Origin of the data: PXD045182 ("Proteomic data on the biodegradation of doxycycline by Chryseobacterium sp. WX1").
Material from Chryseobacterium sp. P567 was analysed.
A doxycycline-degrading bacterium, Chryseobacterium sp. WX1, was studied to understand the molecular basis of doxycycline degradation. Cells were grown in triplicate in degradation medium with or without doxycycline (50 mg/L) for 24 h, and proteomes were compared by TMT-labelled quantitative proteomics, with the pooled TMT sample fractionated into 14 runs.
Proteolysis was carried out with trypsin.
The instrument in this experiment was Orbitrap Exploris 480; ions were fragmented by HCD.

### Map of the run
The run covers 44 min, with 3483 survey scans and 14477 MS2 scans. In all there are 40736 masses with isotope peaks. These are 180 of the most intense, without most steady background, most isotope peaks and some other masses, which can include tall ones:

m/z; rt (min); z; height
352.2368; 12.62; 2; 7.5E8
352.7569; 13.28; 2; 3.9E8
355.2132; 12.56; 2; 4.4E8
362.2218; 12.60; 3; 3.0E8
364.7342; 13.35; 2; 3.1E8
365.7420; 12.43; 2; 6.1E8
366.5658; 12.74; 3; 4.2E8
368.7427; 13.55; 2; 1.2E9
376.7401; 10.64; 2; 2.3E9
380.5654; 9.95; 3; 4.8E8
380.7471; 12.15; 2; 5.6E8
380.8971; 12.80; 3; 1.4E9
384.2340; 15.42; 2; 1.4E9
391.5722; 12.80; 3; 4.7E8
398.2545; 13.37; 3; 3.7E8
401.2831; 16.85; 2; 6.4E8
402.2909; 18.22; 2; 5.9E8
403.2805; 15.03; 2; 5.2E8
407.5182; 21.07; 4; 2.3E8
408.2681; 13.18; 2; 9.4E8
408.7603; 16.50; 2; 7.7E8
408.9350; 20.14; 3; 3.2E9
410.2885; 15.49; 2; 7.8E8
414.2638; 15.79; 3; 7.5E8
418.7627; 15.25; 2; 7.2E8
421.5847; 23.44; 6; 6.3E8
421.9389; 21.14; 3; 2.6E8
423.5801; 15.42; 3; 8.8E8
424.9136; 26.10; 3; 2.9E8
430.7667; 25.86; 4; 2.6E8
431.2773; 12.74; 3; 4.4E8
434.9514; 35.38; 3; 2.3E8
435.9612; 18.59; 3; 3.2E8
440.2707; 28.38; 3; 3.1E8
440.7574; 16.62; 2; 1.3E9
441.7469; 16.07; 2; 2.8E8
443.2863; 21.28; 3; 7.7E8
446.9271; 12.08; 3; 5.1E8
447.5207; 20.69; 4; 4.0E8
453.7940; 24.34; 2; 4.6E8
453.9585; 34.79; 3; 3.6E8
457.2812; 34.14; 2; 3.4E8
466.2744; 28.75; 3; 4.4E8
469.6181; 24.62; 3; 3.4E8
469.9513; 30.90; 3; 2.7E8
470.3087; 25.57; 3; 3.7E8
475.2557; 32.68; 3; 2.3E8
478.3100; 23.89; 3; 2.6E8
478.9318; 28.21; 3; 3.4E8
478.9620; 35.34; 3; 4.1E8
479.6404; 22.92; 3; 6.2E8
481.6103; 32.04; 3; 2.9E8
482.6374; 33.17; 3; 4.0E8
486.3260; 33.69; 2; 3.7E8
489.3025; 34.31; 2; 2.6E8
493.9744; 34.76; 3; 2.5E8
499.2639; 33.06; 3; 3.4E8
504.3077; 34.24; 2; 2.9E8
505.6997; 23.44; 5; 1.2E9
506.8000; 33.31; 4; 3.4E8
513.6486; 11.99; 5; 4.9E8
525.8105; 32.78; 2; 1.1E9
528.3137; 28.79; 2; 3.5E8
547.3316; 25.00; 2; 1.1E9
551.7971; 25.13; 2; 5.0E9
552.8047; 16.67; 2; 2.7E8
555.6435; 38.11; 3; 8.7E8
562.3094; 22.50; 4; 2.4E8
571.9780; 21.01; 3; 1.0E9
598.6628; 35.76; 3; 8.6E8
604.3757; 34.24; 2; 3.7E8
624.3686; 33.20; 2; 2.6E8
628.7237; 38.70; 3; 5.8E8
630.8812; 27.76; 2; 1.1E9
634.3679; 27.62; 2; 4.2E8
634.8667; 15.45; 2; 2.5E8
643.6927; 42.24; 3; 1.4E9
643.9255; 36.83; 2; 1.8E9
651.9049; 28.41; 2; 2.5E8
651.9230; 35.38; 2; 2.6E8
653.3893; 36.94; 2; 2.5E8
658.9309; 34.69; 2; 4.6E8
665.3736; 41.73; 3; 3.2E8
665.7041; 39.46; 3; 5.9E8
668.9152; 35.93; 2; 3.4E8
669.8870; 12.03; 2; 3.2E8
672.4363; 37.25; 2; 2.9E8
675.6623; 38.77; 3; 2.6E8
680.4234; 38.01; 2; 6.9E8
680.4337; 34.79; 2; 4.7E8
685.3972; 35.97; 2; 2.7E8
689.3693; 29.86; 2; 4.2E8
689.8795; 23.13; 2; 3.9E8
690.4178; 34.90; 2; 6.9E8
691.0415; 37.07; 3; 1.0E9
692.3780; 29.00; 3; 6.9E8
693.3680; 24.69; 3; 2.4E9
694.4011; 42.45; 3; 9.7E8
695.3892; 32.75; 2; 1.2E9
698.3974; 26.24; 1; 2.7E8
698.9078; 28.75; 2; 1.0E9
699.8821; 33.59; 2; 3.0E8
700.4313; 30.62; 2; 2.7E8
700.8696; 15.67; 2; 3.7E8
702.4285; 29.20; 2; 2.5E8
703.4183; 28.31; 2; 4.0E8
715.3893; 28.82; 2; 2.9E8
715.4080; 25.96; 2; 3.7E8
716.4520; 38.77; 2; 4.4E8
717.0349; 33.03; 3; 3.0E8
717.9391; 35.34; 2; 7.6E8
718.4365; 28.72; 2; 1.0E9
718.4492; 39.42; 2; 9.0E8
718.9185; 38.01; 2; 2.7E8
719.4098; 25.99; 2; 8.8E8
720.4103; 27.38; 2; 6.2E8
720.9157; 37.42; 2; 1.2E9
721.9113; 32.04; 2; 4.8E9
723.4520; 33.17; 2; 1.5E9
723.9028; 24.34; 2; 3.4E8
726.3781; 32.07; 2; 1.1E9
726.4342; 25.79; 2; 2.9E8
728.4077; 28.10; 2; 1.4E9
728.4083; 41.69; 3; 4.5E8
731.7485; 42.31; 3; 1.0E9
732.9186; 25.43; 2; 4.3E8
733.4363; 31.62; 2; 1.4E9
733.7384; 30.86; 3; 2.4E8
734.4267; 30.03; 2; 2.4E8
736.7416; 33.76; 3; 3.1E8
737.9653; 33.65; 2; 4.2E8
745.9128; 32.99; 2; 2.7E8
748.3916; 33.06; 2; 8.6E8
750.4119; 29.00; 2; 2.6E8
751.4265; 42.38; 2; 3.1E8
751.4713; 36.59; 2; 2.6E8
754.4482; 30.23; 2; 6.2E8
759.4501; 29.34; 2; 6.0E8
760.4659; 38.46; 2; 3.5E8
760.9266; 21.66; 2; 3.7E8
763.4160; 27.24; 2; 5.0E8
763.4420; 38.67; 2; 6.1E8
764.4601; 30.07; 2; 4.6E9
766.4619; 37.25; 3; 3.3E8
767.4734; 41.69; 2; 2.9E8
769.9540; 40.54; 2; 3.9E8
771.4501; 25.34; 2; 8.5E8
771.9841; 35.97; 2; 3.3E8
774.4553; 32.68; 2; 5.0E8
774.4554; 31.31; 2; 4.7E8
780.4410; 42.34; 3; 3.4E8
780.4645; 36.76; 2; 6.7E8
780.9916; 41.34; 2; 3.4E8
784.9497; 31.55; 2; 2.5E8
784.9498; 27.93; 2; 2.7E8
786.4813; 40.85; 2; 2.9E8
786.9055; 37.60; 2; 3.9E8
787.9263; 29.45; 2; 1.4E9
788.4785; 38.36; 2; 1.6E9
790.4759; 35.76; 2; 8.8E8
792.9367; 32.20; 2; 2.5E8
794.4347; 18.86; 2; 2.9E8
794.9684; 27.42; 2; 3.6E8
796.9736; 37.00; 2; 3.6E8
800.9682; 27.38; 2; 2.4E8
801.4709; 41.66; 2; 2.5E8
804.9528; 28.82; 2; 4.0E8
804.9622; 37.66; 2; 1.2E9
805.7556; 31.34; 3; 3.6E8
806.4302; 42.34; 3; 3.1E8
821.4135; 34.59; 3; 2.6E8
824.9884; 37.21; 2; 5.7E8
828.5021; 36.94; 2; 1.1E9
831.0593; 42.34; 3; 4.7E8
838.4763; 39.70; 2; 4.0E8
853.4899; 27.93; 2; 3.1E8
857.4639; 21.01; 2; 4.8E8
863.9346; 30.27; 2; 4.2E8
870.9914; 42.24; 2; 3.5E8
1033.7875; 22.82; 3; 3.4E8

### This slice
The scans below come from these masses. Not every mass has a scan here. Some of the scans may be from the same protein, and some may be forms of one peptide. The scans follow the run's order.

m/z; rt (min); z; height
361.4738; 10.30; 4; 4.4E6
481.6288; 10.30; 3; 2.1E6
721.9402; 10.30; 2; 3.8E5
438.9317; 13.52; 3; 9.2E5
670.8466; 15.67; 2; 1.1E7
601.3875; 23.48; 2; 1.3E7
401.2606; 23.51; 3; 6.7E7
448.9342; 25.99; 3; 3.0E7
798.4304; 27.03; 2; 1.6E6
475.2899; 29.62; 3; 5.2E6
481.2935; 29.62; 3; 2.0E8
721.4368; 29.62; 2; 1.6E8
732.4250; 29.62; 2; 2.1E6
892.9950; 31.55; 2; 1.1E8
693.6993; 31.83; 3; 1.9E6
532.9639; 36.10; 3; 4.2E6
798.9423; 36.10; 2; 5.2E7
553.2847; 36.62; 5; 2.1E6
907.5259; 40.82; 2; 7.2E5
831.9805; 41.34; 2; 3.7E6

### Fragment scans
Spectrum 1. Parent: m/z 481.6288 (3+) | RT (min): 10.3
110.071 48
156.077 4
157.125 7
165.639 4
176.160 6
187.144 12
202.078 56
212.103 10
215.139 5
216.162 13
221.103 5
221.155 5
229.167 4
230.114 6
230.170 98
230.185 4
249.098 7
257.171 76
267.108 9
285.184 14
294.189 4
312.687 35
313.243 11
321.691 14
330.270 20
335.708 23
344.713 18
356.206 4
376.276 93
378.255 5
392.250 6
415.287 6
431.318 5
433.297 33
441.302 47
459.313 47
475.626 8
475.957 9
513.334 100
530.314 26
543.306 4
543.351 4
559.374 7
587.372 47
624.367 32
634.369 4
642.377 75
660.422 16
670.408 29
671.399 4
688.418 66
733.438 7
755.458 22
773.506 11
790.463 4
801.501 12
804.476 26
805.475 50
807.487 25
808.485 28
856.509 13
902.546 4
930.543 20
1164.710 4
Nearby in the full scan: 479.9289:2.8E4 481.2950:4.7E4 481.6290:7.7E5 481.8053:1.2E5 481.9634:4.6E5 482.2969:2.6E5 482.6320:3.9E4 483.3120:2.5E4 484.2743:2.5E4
Match: K[TMT6plex]TQTIEHK[TMT6plex]
Confidence: 90%
Lower-ranked matches: [TMT6plex]-KTQTIEHK[TMT6plex] 5%
Explained peaks under the best match:
mz,ion
513.334,y2
230.170,intact tag
376.276,y1
257.171,y2^2
642.377,y3
688.418,b4
110.071,Imm-H
459.313,b2
441.302,b2-H2O
587.372,b3
312.687,y3-H2O^2
624.367,y3-H2O
670.408,b4-H2O
335.708,b4-H2O^2
755.458,y4
930.543,b6
330.270,a1
344.713,b4^2
660.422,a4
285.184,b3-H2O^2
321.691,y3^2
856.509,y5
187.144,TI-CO internal
801.501,b5
773.506,a5
212.103,TQ-H2O internal
267.108,EH internal
475.957,precursor-NH3^3
475.626,precursor-H2O^3
559.374,a3
249.098,EH-H2O internal
230.114,TQ internal
392.250,b5-H2O^2
215.139,TI internal
221.155,b2-H2O^2
431.318,a2
671.399,b4-NH3
543.306,y7^2
902.546,a6
294.189,b3^2

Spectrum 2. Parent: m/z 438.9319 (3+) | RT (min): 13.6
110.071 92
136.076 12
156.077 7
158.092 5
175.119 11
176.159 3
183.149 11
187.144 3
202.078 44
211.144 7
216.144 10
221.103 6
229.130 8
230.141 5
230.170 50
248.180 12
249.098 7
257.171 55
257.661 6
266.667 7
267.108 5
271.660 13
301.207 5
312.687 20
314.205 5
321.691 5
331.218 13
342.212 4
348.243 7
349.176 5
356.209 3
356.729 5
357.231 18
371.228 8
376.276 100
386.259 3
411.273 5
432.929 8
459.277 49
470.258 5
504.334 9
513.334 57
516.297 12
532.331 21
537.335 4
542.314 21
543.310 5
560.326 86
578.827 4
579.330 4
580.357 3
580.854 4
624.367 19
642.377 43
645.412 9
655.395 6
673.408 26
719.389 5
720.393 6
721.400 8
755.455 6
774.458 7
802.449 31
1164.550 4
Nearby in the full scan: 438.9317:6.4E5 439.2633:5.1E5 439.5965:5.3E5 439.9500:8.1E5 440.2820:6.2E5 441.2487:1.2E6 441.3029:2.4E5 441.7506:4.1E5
Compared with scan 1, the neutral mass is about 128.09 Da lighter. Recurring here: scan 1's y1, y2, y2^2, y3, y3^2 and y4. Moved by the same mass: that scan's b2 to 331.218 (b1 here), b3 to 459.277 (b2 here), b4 to 560.326 (b3 here), b5 to 673.408 (b4 here), b6 to 802.449 (b5 here).
Match: [TMT6plex]-TQTIEHK[TMT6plex]
Confidence: 99%
Explained peaks:
mz,ion
376.276,y1
110.071,Imm-H
560.326,b3
513.334,y2
257.171,y2^2
230.170,intact tag
459.277,b2
642.377,y3
802.449,b5
673.408,b4
532.331,a3
542.314,b3-H2O
312.687,y3-H2O^2
624.367,y3-H2O
331.218,b1
645.412,a4
432.929,precursor-H2O^3
774.458,a5
249.098,EH-H2O internal
655.395,b4-H2O
755.455,y4
470.258,b6^2
321.691,y3^2
267.108,EH internal

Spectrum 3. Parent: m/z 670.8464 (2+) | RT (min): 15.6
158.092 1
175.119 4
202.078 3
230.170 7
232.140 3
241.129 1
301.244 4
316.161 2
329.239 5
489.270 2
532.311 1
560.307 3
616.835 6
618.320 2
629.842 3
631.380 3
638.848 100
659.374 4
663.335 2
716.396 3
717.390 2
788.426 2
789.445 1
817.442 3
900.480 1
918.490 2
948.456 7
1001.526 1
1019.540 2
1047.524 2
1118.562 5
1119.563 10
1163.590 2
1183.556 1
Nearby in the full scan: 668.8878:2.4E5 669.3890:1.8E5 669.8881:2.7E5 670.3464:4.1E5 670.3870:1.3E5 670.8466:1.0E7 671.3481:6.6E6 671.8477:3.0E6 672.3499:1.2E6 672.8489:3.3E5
Match: [TMT6plex]-VC[Carbamidomethyl]AVGTTTM[Oxidation]R
Confidence: 99%
Explained peaks:
mz,ion
638.848,precursor-CH4SO^2
948.456,y9-CH4SO
230.170,intact tag
329.239,b1
175.119,y1
659.374,b4
301.244,a1
560.307,b3
631.380,a4
817.442,b6
716.396,b5
489.270,b2
618.320,y6-CH4SO
788.426,y8-CH4SO
918.490,b7
1019.540,b8
717.390,y7-CH4SO
789.445,a6
532.311,a3
158.092,y1-NH3
900.480,b7-H2O
1001.526,b8-H2O

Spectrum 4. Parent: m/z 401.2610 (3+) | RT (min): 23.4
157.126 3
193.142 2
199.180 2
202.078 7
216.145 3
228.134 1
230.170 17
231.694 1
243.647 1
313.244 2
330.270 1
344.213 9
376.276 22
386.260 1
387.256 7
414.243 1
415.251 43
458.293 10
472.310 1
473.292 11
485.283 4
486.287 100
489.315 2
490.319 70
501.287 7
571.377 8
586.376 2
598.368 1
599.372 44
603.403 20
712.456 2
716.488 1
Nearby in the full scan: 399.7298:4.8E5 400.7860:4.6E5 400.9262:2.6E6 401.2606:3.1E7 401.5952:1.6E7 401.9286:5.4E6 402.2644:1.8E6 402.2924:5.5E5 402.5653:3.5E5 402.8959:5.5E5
Match: [TMT6plex]-NAAIINK[TMT6plex]
Confidence: 99%
Explained peaks:
mz,ion
486.287,b3
490.319,y2
599.372,b4
415.251,b2
376.276,y1
603.403,y3
230.170,intact tag
473.292,y2-NH3
458.293,a3
344.213,b1
571.377,a4
387.256,a2
586.376,y3-NH3
712.456,b5
472.310,y2-H2O
716.488,y4
228.134,IN internal

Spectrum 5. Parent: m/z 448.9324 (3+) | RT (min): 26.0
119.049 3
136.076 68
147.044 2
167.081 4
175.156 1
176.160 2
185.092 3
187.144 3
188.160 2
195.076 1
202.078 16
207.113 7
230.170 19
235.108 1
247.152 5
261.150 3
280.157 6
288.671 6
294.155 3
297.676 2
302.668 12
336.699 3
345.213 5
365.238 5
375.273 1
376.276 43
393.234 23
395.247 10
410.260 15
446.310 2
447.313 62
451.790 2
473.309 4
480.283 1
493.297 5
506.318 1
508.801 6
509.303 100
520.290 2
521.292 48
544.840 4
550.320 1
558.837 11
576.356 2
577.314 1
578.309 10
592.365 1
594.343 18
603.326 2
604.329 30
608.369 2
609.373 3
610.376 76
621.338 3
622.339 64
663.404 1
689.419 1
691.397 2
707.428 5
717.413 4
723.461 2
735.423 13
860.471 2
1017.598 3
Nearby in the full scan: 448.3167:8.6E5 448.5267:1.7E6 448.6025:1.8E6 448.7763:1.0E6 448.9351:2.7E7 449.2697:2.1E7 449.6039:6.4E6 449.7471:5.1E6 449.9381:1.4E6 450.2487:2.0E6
Match: [TMT6plex]-YQTIYAK[TMT6plex]
Confidence: 90%
Explained peaks:
mz,ion
610.376,y3
136.076,Imm-Y
622.339,b3
447.313,y2
521.292,b2
376.276,y1
604.329,b3-H2O
393.234,b1
230.170,intact tag
594.343,a3
735.423,b4
207.113,YA-CO internal
707.428,a4
365.238,a1
493.297,a2
717.413,b4-H2O
723.461,y4
592.365,y3-H2O
235.108,YA internal

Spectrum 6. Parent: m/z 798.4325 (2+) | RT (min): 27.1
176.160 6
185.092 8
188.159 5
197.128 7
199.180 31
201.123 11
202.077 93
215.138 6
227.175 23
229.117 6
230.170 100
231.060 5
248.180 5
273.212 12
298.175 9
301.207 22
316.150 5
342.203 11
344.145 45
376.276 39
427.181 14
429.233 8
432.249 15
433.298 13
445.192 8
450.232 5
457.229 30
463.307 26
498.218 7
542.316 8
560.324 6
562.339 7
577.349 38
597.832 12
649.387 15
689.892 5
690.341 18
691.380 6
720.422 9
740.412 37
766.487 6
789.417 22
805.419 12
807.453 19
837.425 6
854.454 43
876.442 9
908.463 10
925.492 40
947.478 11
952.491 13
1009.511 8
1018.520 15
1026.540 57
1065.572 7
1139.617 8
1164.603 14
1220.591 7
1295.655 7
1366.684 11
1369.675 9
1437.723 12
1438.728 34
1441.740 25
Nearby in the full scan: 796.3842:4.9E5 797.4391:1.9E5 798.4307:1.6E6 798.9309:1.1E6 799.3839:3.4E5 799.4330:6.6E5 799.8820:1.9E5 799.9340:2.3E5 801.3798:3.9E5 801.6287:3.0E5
Match: ILDDITANYNSK[TMT6plex]
Confidence: 90%
Explained peaks:
mz,ion
230.170,intact tag
1026.540,y7
344.145,LDD internal
854.454,y5
925.492,y6
376.276,y1
577.349,y3
740.412,y4
199.180,a2
457.229,b4
463.307,y2
227.175,b2
789.417,precursor-H2O^2
342.203,b3
908.463,y6-NH3
1369.675,y10
445.192,DDIT internal
1009.511,y7-NH3
429.233,a4
1139.617,y8
837.425,y5-NH3
560.324,y3-NH3

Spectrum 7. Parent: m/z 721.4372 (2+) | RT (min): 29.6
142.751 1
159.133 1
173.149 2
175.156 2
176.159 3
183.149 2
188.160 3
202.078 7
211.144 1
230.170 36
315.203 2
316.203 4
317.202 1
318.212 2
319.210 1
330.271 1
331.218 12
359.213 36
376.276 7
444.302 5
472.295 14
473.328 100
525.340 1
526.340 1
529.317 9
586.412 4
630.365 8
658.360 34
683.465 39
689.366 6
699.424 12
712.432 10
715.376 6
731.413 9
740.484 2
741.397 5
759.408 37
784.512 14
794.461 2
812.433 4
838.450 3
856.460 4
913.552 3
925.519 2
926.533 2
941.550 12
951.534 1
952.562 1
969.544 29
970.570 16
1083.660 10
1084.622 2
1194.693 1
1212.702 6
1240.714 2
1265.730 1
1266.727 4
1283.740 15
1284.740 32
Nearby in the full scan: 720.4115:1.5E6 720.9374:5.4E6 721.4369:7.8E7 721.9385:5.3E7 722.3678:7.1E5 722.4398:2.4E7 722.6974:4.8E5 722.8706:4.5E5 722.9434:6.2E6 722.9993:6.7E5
Match: [TMT6plex]-ELGETPLPK[TMT6plex]
Confidence: 99%
Explained peaks:
mz,ion
473.328,y2
683.465,y4
759.408,b5
359.213,b1
230.170,intact tag
658.360,b4
969.544,b7
970.570,y7
472.295,b2
784.512,y5
941.550,a7
331.218,a1
1083.660,y8
712.432,precursor-H2O^2
529.317,b3
731.413,a5
630.365,a4
376.276,y1
741.397,b5-H2O
444.302,a2
586.412,y3
856.460,b6
913.552,y6
838.450,b6-H2O
183.149,PL-CO internal
951.534,b7-H2O
211.144,PL internal
952.562,y7-H2O

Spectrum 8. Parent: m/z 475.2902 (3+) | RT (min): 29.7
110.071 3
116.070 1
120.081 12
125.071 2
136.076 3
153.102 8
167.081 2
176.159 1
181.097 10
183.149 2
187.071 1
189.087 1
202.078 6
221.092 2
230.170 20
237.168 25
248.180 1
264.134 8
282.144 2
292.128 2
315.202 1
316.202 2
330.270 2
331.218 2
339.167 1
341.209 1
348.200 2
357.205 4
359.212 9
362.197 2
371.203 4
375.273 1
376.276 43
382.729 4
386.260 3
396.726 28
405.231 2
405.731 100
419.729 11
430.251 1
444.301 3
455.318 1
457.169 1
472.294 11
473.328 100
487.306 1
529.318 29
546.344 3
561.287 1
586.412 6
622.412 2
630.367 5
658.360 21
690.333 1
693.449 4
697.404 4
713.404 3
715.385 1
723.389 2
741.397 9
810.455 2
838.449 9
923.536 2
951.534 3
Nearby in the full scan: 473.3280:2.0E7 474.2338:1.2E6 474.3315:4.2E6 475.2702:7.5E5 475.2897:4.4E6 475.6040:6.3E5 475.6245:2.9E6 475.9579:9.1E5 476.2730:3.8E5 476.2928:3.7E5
Against scan 7, the neutral mass is about 18.01 Da lighter. Shared peaks include scan 7's b1, b2, b3, b4, y1, y2 and y3. Shifted by that mass: that scan's b5 to 741.397, b6 to 838.449, b7 to 951.534.
Match: [TMT6plex]-ELGET[Dehydrated]PLPK[TMT6plex]
Confidence: 90%
Explained peaks:
mz,ion
473.328,y2
376.276,y1
529.318,b3
237.168,y2^2
658.360,b4
230.170,intact tag
472.294,b2
181.097,T[Dehydrated]P internal
359.212,b1
741.397,b5
838.449,b6
153.102,T[Dehydrated]P-CO internal
586.412,y3
630.367,a4
951.534,b7
713.404,a5
444.301,a2
331.218,a1
923.536,a7
810.455,a6
723.389,b5-H2O
187.071,GE internal
455.318,y2-H2O

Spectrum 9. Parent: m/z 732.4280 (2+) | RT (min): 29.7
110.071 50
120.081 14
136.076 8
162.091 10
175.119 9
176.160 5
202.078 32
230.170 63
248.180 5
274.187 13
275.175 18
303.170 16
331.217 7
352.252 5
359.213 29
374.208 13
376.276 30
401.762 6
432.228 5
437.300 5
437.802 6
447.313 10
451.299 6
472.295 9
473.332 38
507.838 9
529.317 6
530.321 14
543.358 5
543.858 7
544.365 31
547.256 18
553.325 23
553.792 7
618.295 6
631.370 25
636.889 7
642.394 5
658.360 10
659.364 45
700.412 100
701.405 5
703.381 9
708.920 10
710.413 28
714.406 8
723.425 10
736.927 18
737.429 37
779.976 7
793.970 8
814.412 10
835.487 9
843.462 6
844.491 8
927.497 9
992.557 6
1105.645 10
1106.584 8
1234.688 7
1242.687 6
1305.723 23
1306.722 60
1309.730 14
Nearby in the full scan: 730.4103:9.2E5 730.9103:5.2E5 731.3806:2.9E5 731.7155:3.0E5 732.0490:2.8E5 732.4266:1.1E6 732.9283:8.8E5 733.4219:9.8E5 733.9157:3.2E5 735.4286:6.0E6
Against scan 7, the neutral mass is about 21.98 Da heavier. Shared peaks include scan 7's b1, b2, b3, y1 and y2. Moved by the same mass: scan 7's y7 to 992.557, y8 to 1105.645.
Match: [TMT6plex]-ELGETPLPK[TMT6plex] and a sodium ion in place of a proton (+21.982 Da), position not fixed by the fragments
Confidence: 90%
Explained peaks:
mz,ion
230.170,intact tag
473.332,y2
376.276,y1
359.213,b1
553.325,y8^2
723.425,precursor-H2O^2
1105.645,y8
472.295,b2
331.217,a1
992.557,y7
529.317,b3

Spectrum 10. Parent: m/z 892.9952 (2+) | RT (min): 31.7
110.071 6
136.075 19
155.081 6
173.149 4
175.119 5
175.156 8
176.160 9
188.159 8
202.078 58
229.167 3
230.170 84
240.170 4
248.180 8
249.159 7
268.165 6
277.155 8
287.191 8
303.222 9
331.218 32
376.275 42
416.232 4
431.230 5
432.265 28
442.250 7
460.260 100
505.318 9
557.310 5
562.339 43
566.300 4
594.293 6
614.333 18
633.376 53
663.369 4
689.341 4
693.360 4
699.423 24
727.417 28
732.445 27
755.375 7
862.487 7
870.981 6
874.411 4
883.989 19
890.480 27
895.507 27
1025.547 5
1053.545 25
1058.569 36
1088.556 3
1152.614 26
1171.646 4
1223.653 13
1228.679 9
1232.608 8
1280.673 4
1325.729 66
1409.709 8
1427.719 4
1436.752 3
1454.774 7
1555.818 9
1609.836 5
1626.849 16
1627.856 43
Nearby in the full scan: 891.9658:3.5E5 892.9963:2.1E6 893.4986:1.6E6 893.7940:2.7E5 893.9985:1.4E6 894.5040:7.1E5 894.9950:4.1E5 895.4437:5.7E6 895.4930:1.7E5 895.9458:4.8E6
Match: [TMT6plex]-TEPGIYYVAGEK[TMT6plex]
Confidence: 99%
Explained peaks:
mz,ion
460.260,b2
230.170,intact tag
1325.729,y10
633.376,y4
562.339,y3
376.275,y1
1058.569,y7
331.218,b1
727.417,b5
432.265,a2
732.445,y5
890.480,b6
895.507,y6
1152.614,b8
1053.545,b7
699.423,a5
883.989,precursor-H2O^2
136.075,Imm-Y
614.333,b4
1223.653,b9
303.222,a1
1228.679,y9
505.318,y2
277.155,IY internal
1409.709,b11
442.250,b2-H2O
249.159,IY-CO internal
862.487,a6
1454.774,y11
594.293,PGIYY internal
268.165,PGI internal
155.081,PG internal
431.230,PGIY internal
1025.547,a7
557.310,b3
1280.673,b10
1171.646,y8
693.360,PGIYYV internal
663.369,y10^2
1436.752,y11-H2O

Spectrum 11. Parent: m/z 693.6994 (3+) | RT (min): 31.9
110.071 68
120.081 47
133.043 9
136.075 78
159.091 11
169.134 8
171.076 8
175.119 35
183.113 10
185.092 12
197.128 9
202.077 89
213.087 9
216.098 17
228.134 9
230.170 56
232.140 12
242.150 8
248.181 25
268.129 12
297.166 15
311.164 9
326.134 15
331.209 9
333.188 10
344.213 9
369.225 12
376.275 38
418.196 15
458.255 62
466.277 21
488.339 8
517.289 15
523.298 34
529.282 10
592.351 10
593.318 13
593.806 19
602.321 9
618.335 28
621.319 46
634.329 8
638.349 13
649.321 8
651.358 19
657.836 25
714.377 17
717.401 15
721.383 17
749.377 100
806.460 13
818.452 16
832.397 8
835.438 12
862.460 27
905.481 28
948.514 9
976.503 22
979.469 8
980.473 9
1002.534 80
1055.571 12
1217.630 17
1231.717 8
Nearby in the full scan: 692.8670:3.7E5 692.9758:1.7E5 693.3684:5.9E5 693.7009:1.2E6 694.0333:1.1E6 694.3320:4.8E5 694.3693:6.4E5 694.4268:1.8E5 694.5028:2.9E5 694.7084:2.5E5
Match: [TMT6plex]-NNYQINTPSTVTWVGR
Confidence: 99%
Explained peaks:
mz,ion
749.377,b4
1002.534,y9
136.075,Imm-Y
458.255,b2
230.170,intact tag
621.319,b3
175.119,y1
905.481,y8
618.335,y5
862.460,b5
976.503,b6
216.098,NT internal
1217.630,y11
721.383,a4
818.452,y7
717.401,y6
517.289,y4
593.318,a3
232.140,y2
185.092,PS internal
159.091,Imm-W
344.213,b1
331.209,y3
948.514,a6
228.134,IN internal
242.150,QI internal

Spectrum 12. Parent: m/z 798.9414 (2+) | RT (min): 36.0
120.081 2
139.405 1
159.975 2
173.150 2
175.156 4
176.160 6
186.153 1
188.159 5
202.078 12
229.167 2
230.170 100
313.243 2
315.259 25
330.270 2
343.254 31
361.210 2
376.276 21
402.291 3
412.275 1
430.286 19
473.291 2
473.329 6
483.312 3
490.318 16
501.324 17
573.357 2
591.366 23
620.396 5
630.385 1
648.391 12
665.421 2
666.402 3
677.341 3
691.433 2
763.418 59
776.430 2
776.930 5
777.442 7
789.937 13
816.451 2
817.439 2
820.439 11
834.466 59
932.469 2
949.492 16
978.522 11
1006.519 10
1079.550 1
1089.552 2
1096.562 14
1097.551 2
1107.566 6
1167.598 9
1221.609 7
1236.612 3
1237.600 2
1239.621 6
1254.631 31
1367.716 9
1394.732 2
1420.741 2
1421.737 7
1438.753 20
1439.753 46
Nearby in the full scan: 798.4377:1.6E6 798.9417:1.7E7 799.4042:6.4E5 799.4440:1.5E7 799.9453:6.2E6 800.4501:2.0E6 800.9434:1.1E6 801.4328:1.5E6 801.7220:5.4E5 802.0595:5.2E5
Match: [TMT6plex]-ISAFN[Deamidated]GWTNK[TMT6plex]
Confidence: 99%
Explained peaks:
mz,ion
230.170,intact tag
834.466,y5
763.418,b5
1254.631,y9
343.254,b1
315.259,a1
591.366,y3
376.276,y1
430.286,b2
501.324,b3
490.318,y2
949.492,y6
1096.562,y7
789.937,precursor-H2O^2
648.391,b4
820.439,b6
978.522,a7
1006.519,b7
1167.598,y8
777.442,y4
1221.609,b9
473.329,a3
1107.566,b8
620.396,a4
483.312,b3-H2O
402.291,a2
1236.612,y9-H2O
473.291,y2-NH3
573.357,y3-H2O
932.469,y6-NH3
816.451,y5-H2O
1237.600,y9-NH3
817.439,y5-NH3
120.081,Imm-F
1089.552,b8-H2O
630.385,b4-H2O
412.275,b2-H2O

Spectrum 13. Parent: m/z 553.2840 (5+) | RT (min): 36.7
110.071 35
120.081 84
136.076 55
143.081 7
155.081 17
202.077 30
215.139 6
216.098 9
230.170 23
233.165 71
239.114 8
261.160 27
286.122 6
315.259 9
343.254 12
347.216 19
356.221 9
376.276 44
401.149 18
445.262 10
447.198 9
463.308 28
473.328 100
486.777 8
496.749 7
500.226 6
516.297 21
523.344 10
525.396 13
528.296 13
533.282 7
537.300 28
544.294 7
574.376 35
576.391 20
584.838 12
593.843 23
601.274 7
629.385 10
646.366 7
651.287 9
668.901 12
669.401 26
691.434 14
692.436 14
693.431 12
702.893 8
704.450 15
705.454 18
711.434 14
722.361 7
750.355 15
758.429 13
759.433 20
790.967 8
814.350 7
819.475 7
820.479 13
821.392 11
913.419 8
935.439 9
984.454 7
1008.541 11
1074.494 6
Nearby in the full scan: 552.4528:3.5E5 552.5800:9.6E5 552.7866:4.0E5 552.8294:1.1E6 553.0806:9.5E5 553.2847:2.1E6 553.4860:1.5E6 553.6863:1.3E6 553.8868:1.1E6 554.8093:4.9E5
Match: FIYPPHDFGVANSMITNFHTPK[TMT6plex]
Confidence: 90%
Explained peaks:
mz,ion
473.328,y2
120.081,Imm-F
233.165,a2
136.076,Imm-Y
376.276,y1
110.071,Imm-H
574.376,y3
537.300,y7^2
261.160,b2
230.170,intact tag
593.843,y8^2
347.216,y4-H2O^2
711.434,y4
528.296,y7-H2O^2
584.838,y8-H2O^2
693.431,y4-H2O
216.098,TN internal
356.221,y4^2
447.198,PPHD internal
651.287,PPHDFG internal
239.114,HT internal
486.777,y6^2
1074.494,b9
500.226,TNFH internal
215.139,IT internal

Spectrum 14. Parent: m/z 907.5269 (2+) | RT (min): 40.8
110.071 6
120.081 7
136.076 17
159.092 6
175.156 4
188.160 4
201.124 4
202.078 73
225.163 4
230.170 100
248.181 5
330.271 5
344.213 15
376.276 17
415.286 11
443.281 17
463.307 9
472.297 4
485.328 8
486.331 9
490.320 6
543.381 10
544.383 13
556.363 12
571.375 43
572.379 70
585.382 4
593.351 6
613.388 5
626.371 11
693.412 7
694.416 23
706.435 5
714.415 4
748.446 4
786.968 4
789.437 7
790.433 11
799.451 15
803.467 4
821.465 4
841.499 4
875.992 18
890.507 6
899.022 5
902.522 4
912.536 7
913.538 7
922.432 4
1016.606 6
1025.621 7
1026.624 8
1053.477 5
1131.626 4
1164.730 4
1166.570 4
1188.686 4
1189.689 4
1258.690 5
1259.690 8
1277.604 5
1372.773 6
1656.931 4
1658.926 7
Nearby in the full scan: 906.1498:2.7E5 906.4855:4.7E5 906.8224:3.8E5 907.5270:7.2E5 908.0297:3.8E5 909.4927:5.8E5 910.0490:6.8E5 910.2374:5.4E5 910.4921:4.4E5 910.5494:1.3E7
Match: [TMT6plex]-NVLGADLLYYSK[TMT6plex]
Confidence: 99%
Explained peaks:
mz,ion
230.170,intact tag
376.276,y1
136.076,Imm-Y
443.281,b2
344.213,b1
799.451,b6
556.363,b3
415.286,a2
626.371,y3
463.307,y2
1026.624,b8 13C
789.437,y4
913.538,b7 13C
1025.621,b8
912.536,b7
1258.690,y9
613.388,b4
899.022,precursor-NH3^2
1189.689,b9 13C
902.522,y5
1188.686,b9

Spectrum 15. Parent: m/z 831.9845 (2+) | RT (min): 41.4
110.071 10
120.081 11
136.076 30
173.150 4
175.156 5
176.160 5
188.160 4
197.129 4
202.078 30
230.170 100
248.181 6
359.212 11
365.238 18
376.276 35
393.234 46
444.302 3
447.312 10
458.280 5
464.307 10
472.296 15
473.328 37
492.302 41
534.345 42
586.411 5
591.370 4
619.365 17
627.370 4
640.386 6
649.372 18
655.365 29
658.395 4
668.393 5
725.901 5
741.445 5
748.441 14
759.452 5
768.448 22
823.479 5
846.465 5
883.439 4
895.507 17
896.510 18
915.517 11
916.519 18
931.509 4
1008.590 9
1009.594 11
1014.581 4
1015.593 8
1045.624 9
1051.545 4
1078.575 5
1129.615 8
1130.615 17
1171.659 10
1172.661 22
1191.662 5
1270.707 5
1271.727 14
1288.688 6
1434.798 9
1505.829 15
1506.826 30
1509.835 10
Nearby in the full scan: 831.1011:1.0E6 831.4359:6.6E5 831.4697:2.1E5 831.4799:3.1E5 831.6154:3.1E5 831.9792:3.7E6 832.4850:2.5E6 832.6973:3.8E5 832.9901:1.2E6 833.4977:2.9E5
Match: [TMT6plex]-YVYLFVDSAK[TMT6plex]
Confidence: 90%
Explained peaks:
mz,ion
230.170,intact tag
393.234,b1
534.345,y3
492.302,b2
376.276,y1
136.076,Imm-Y
655.365,b3
768.448,b4
649.372,y4
896.510,y6 13C
365.238,a1
895.507,y6
748.441,y5
1009.594,y7 13C
120.081,Imm-F
915.517,b5
447.312,y2
464.307,a2
1171.659,y8
1008.590,y7
1129.615,b7
627.370,a3
1014.581,b6

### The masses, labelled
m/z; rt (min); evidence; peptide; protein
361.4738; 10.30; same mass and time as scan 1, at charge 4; K[TMT6plex]TQTIEHK[TMT6plex] (site uncertain); queA
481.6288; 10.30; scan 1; K[TMT6plex]TQTIEHK[TMT6plex] (site uncertain); queA
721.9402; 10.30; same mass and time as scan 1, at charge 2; K[TMT6plex]TQTIEHK[TMT6plex] (site uncertain); queA
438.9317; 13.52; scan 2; [TMT6plex]-TQTIEHK[TMT6plex]; queA
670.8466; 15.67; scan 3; [TMT6plex]-VC[Carbamidomethyl]AVGTTTM[Oxidation]R; queA
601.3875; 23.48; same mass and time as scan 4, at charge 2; [TMT6plex]-NAAIINK[TMT6plex]; queA
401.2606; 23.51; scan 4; [TMT6plex]-NAAIINK[TMT6plex]; queA
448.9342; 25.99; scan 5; [TMT6plex]-YQTIYAK[TMT6plex]; queA
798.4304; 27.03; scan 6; ILDDITANYNSK[TMT6plex]; Outer membrane lipoprotein carrier protein LolA (A0A411DTT1)
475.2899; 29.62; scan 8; [TMT6plex]-ELGET[Dehydrated]PLPK[TMT6plex]; queA
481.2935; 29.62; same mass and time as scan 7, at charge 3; [TMT6plex]-ELGETPLPK[TMT6plex]; queA
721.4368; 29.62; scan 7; [TMT6plex]-ELGETPLPK[TMT6plex]; queA
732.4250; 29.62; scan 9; [TMT6plex]-ELGETPLPK[TMT6plex] plus a sodium ion in place of a proton (+21.982 Da), site not determined; queA
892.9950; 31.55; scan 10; [TMT6plex]-TEPGIYYVAGEK[TMT6plex]; Outer membrane lipoprotein carrier protein LolA (A0A411DTT1)
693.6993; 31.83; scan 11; [TMT6plex]-NNYQINTPSTVTWVGR; Glycosyltransferase (A0A411DLF1)
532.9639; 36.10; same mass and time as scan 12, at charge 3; [TMT6plex]-ISAFN[Deamidated]GWTNK[TMT6plex]; queA
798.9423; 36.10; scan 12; [TMT6plex]-ISAFN[Deamidated]GWTNK[TMT6plex]; queA
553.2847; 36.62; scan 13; FIYPPHDFGVANSMITNFHTPK[TMT6plex]; queA
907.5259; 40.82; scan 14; [TMT6plex]-NVLGADLLYYSK[TMT6plex]; Glycosyltransferase (A0A411DLF1)
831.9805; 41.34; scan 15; [TMT6plex]-YVYLFVDSAK[TMT6plex]; a variant or close relative of Outer membrane lipoprotein carrier protein LolA (A0A411DTT1)

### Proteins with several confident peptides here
- Scans 1, 2, 3, 4, 5, 7, 8, 9, 12 and 13: 8 peptides of S-adenosylmethionine:tRNA ribosyltransferase-isomerase (queA, A0A411DME1, Chryseobacterium indologenes). These scans cover residues 34-41, 150-158, 172-178, 243-249, 257-266 and 278-309 of its 349 residues.
- Scans 6, 10 and 15: 3 peptides of Outer membrane lipoprotein carrier protein LolA (EU348_22080, A0A411DTT1, Chryseobacterium indologenes) or of its close relatives.
- Scans 11 and 14: 2 peptides of Glycosyltransferase (EU348_08030, A0A411DLF1, Chryseobacterium indologenes). These scans cover residues 589-600 and 1036-1051 of its 1145 residues.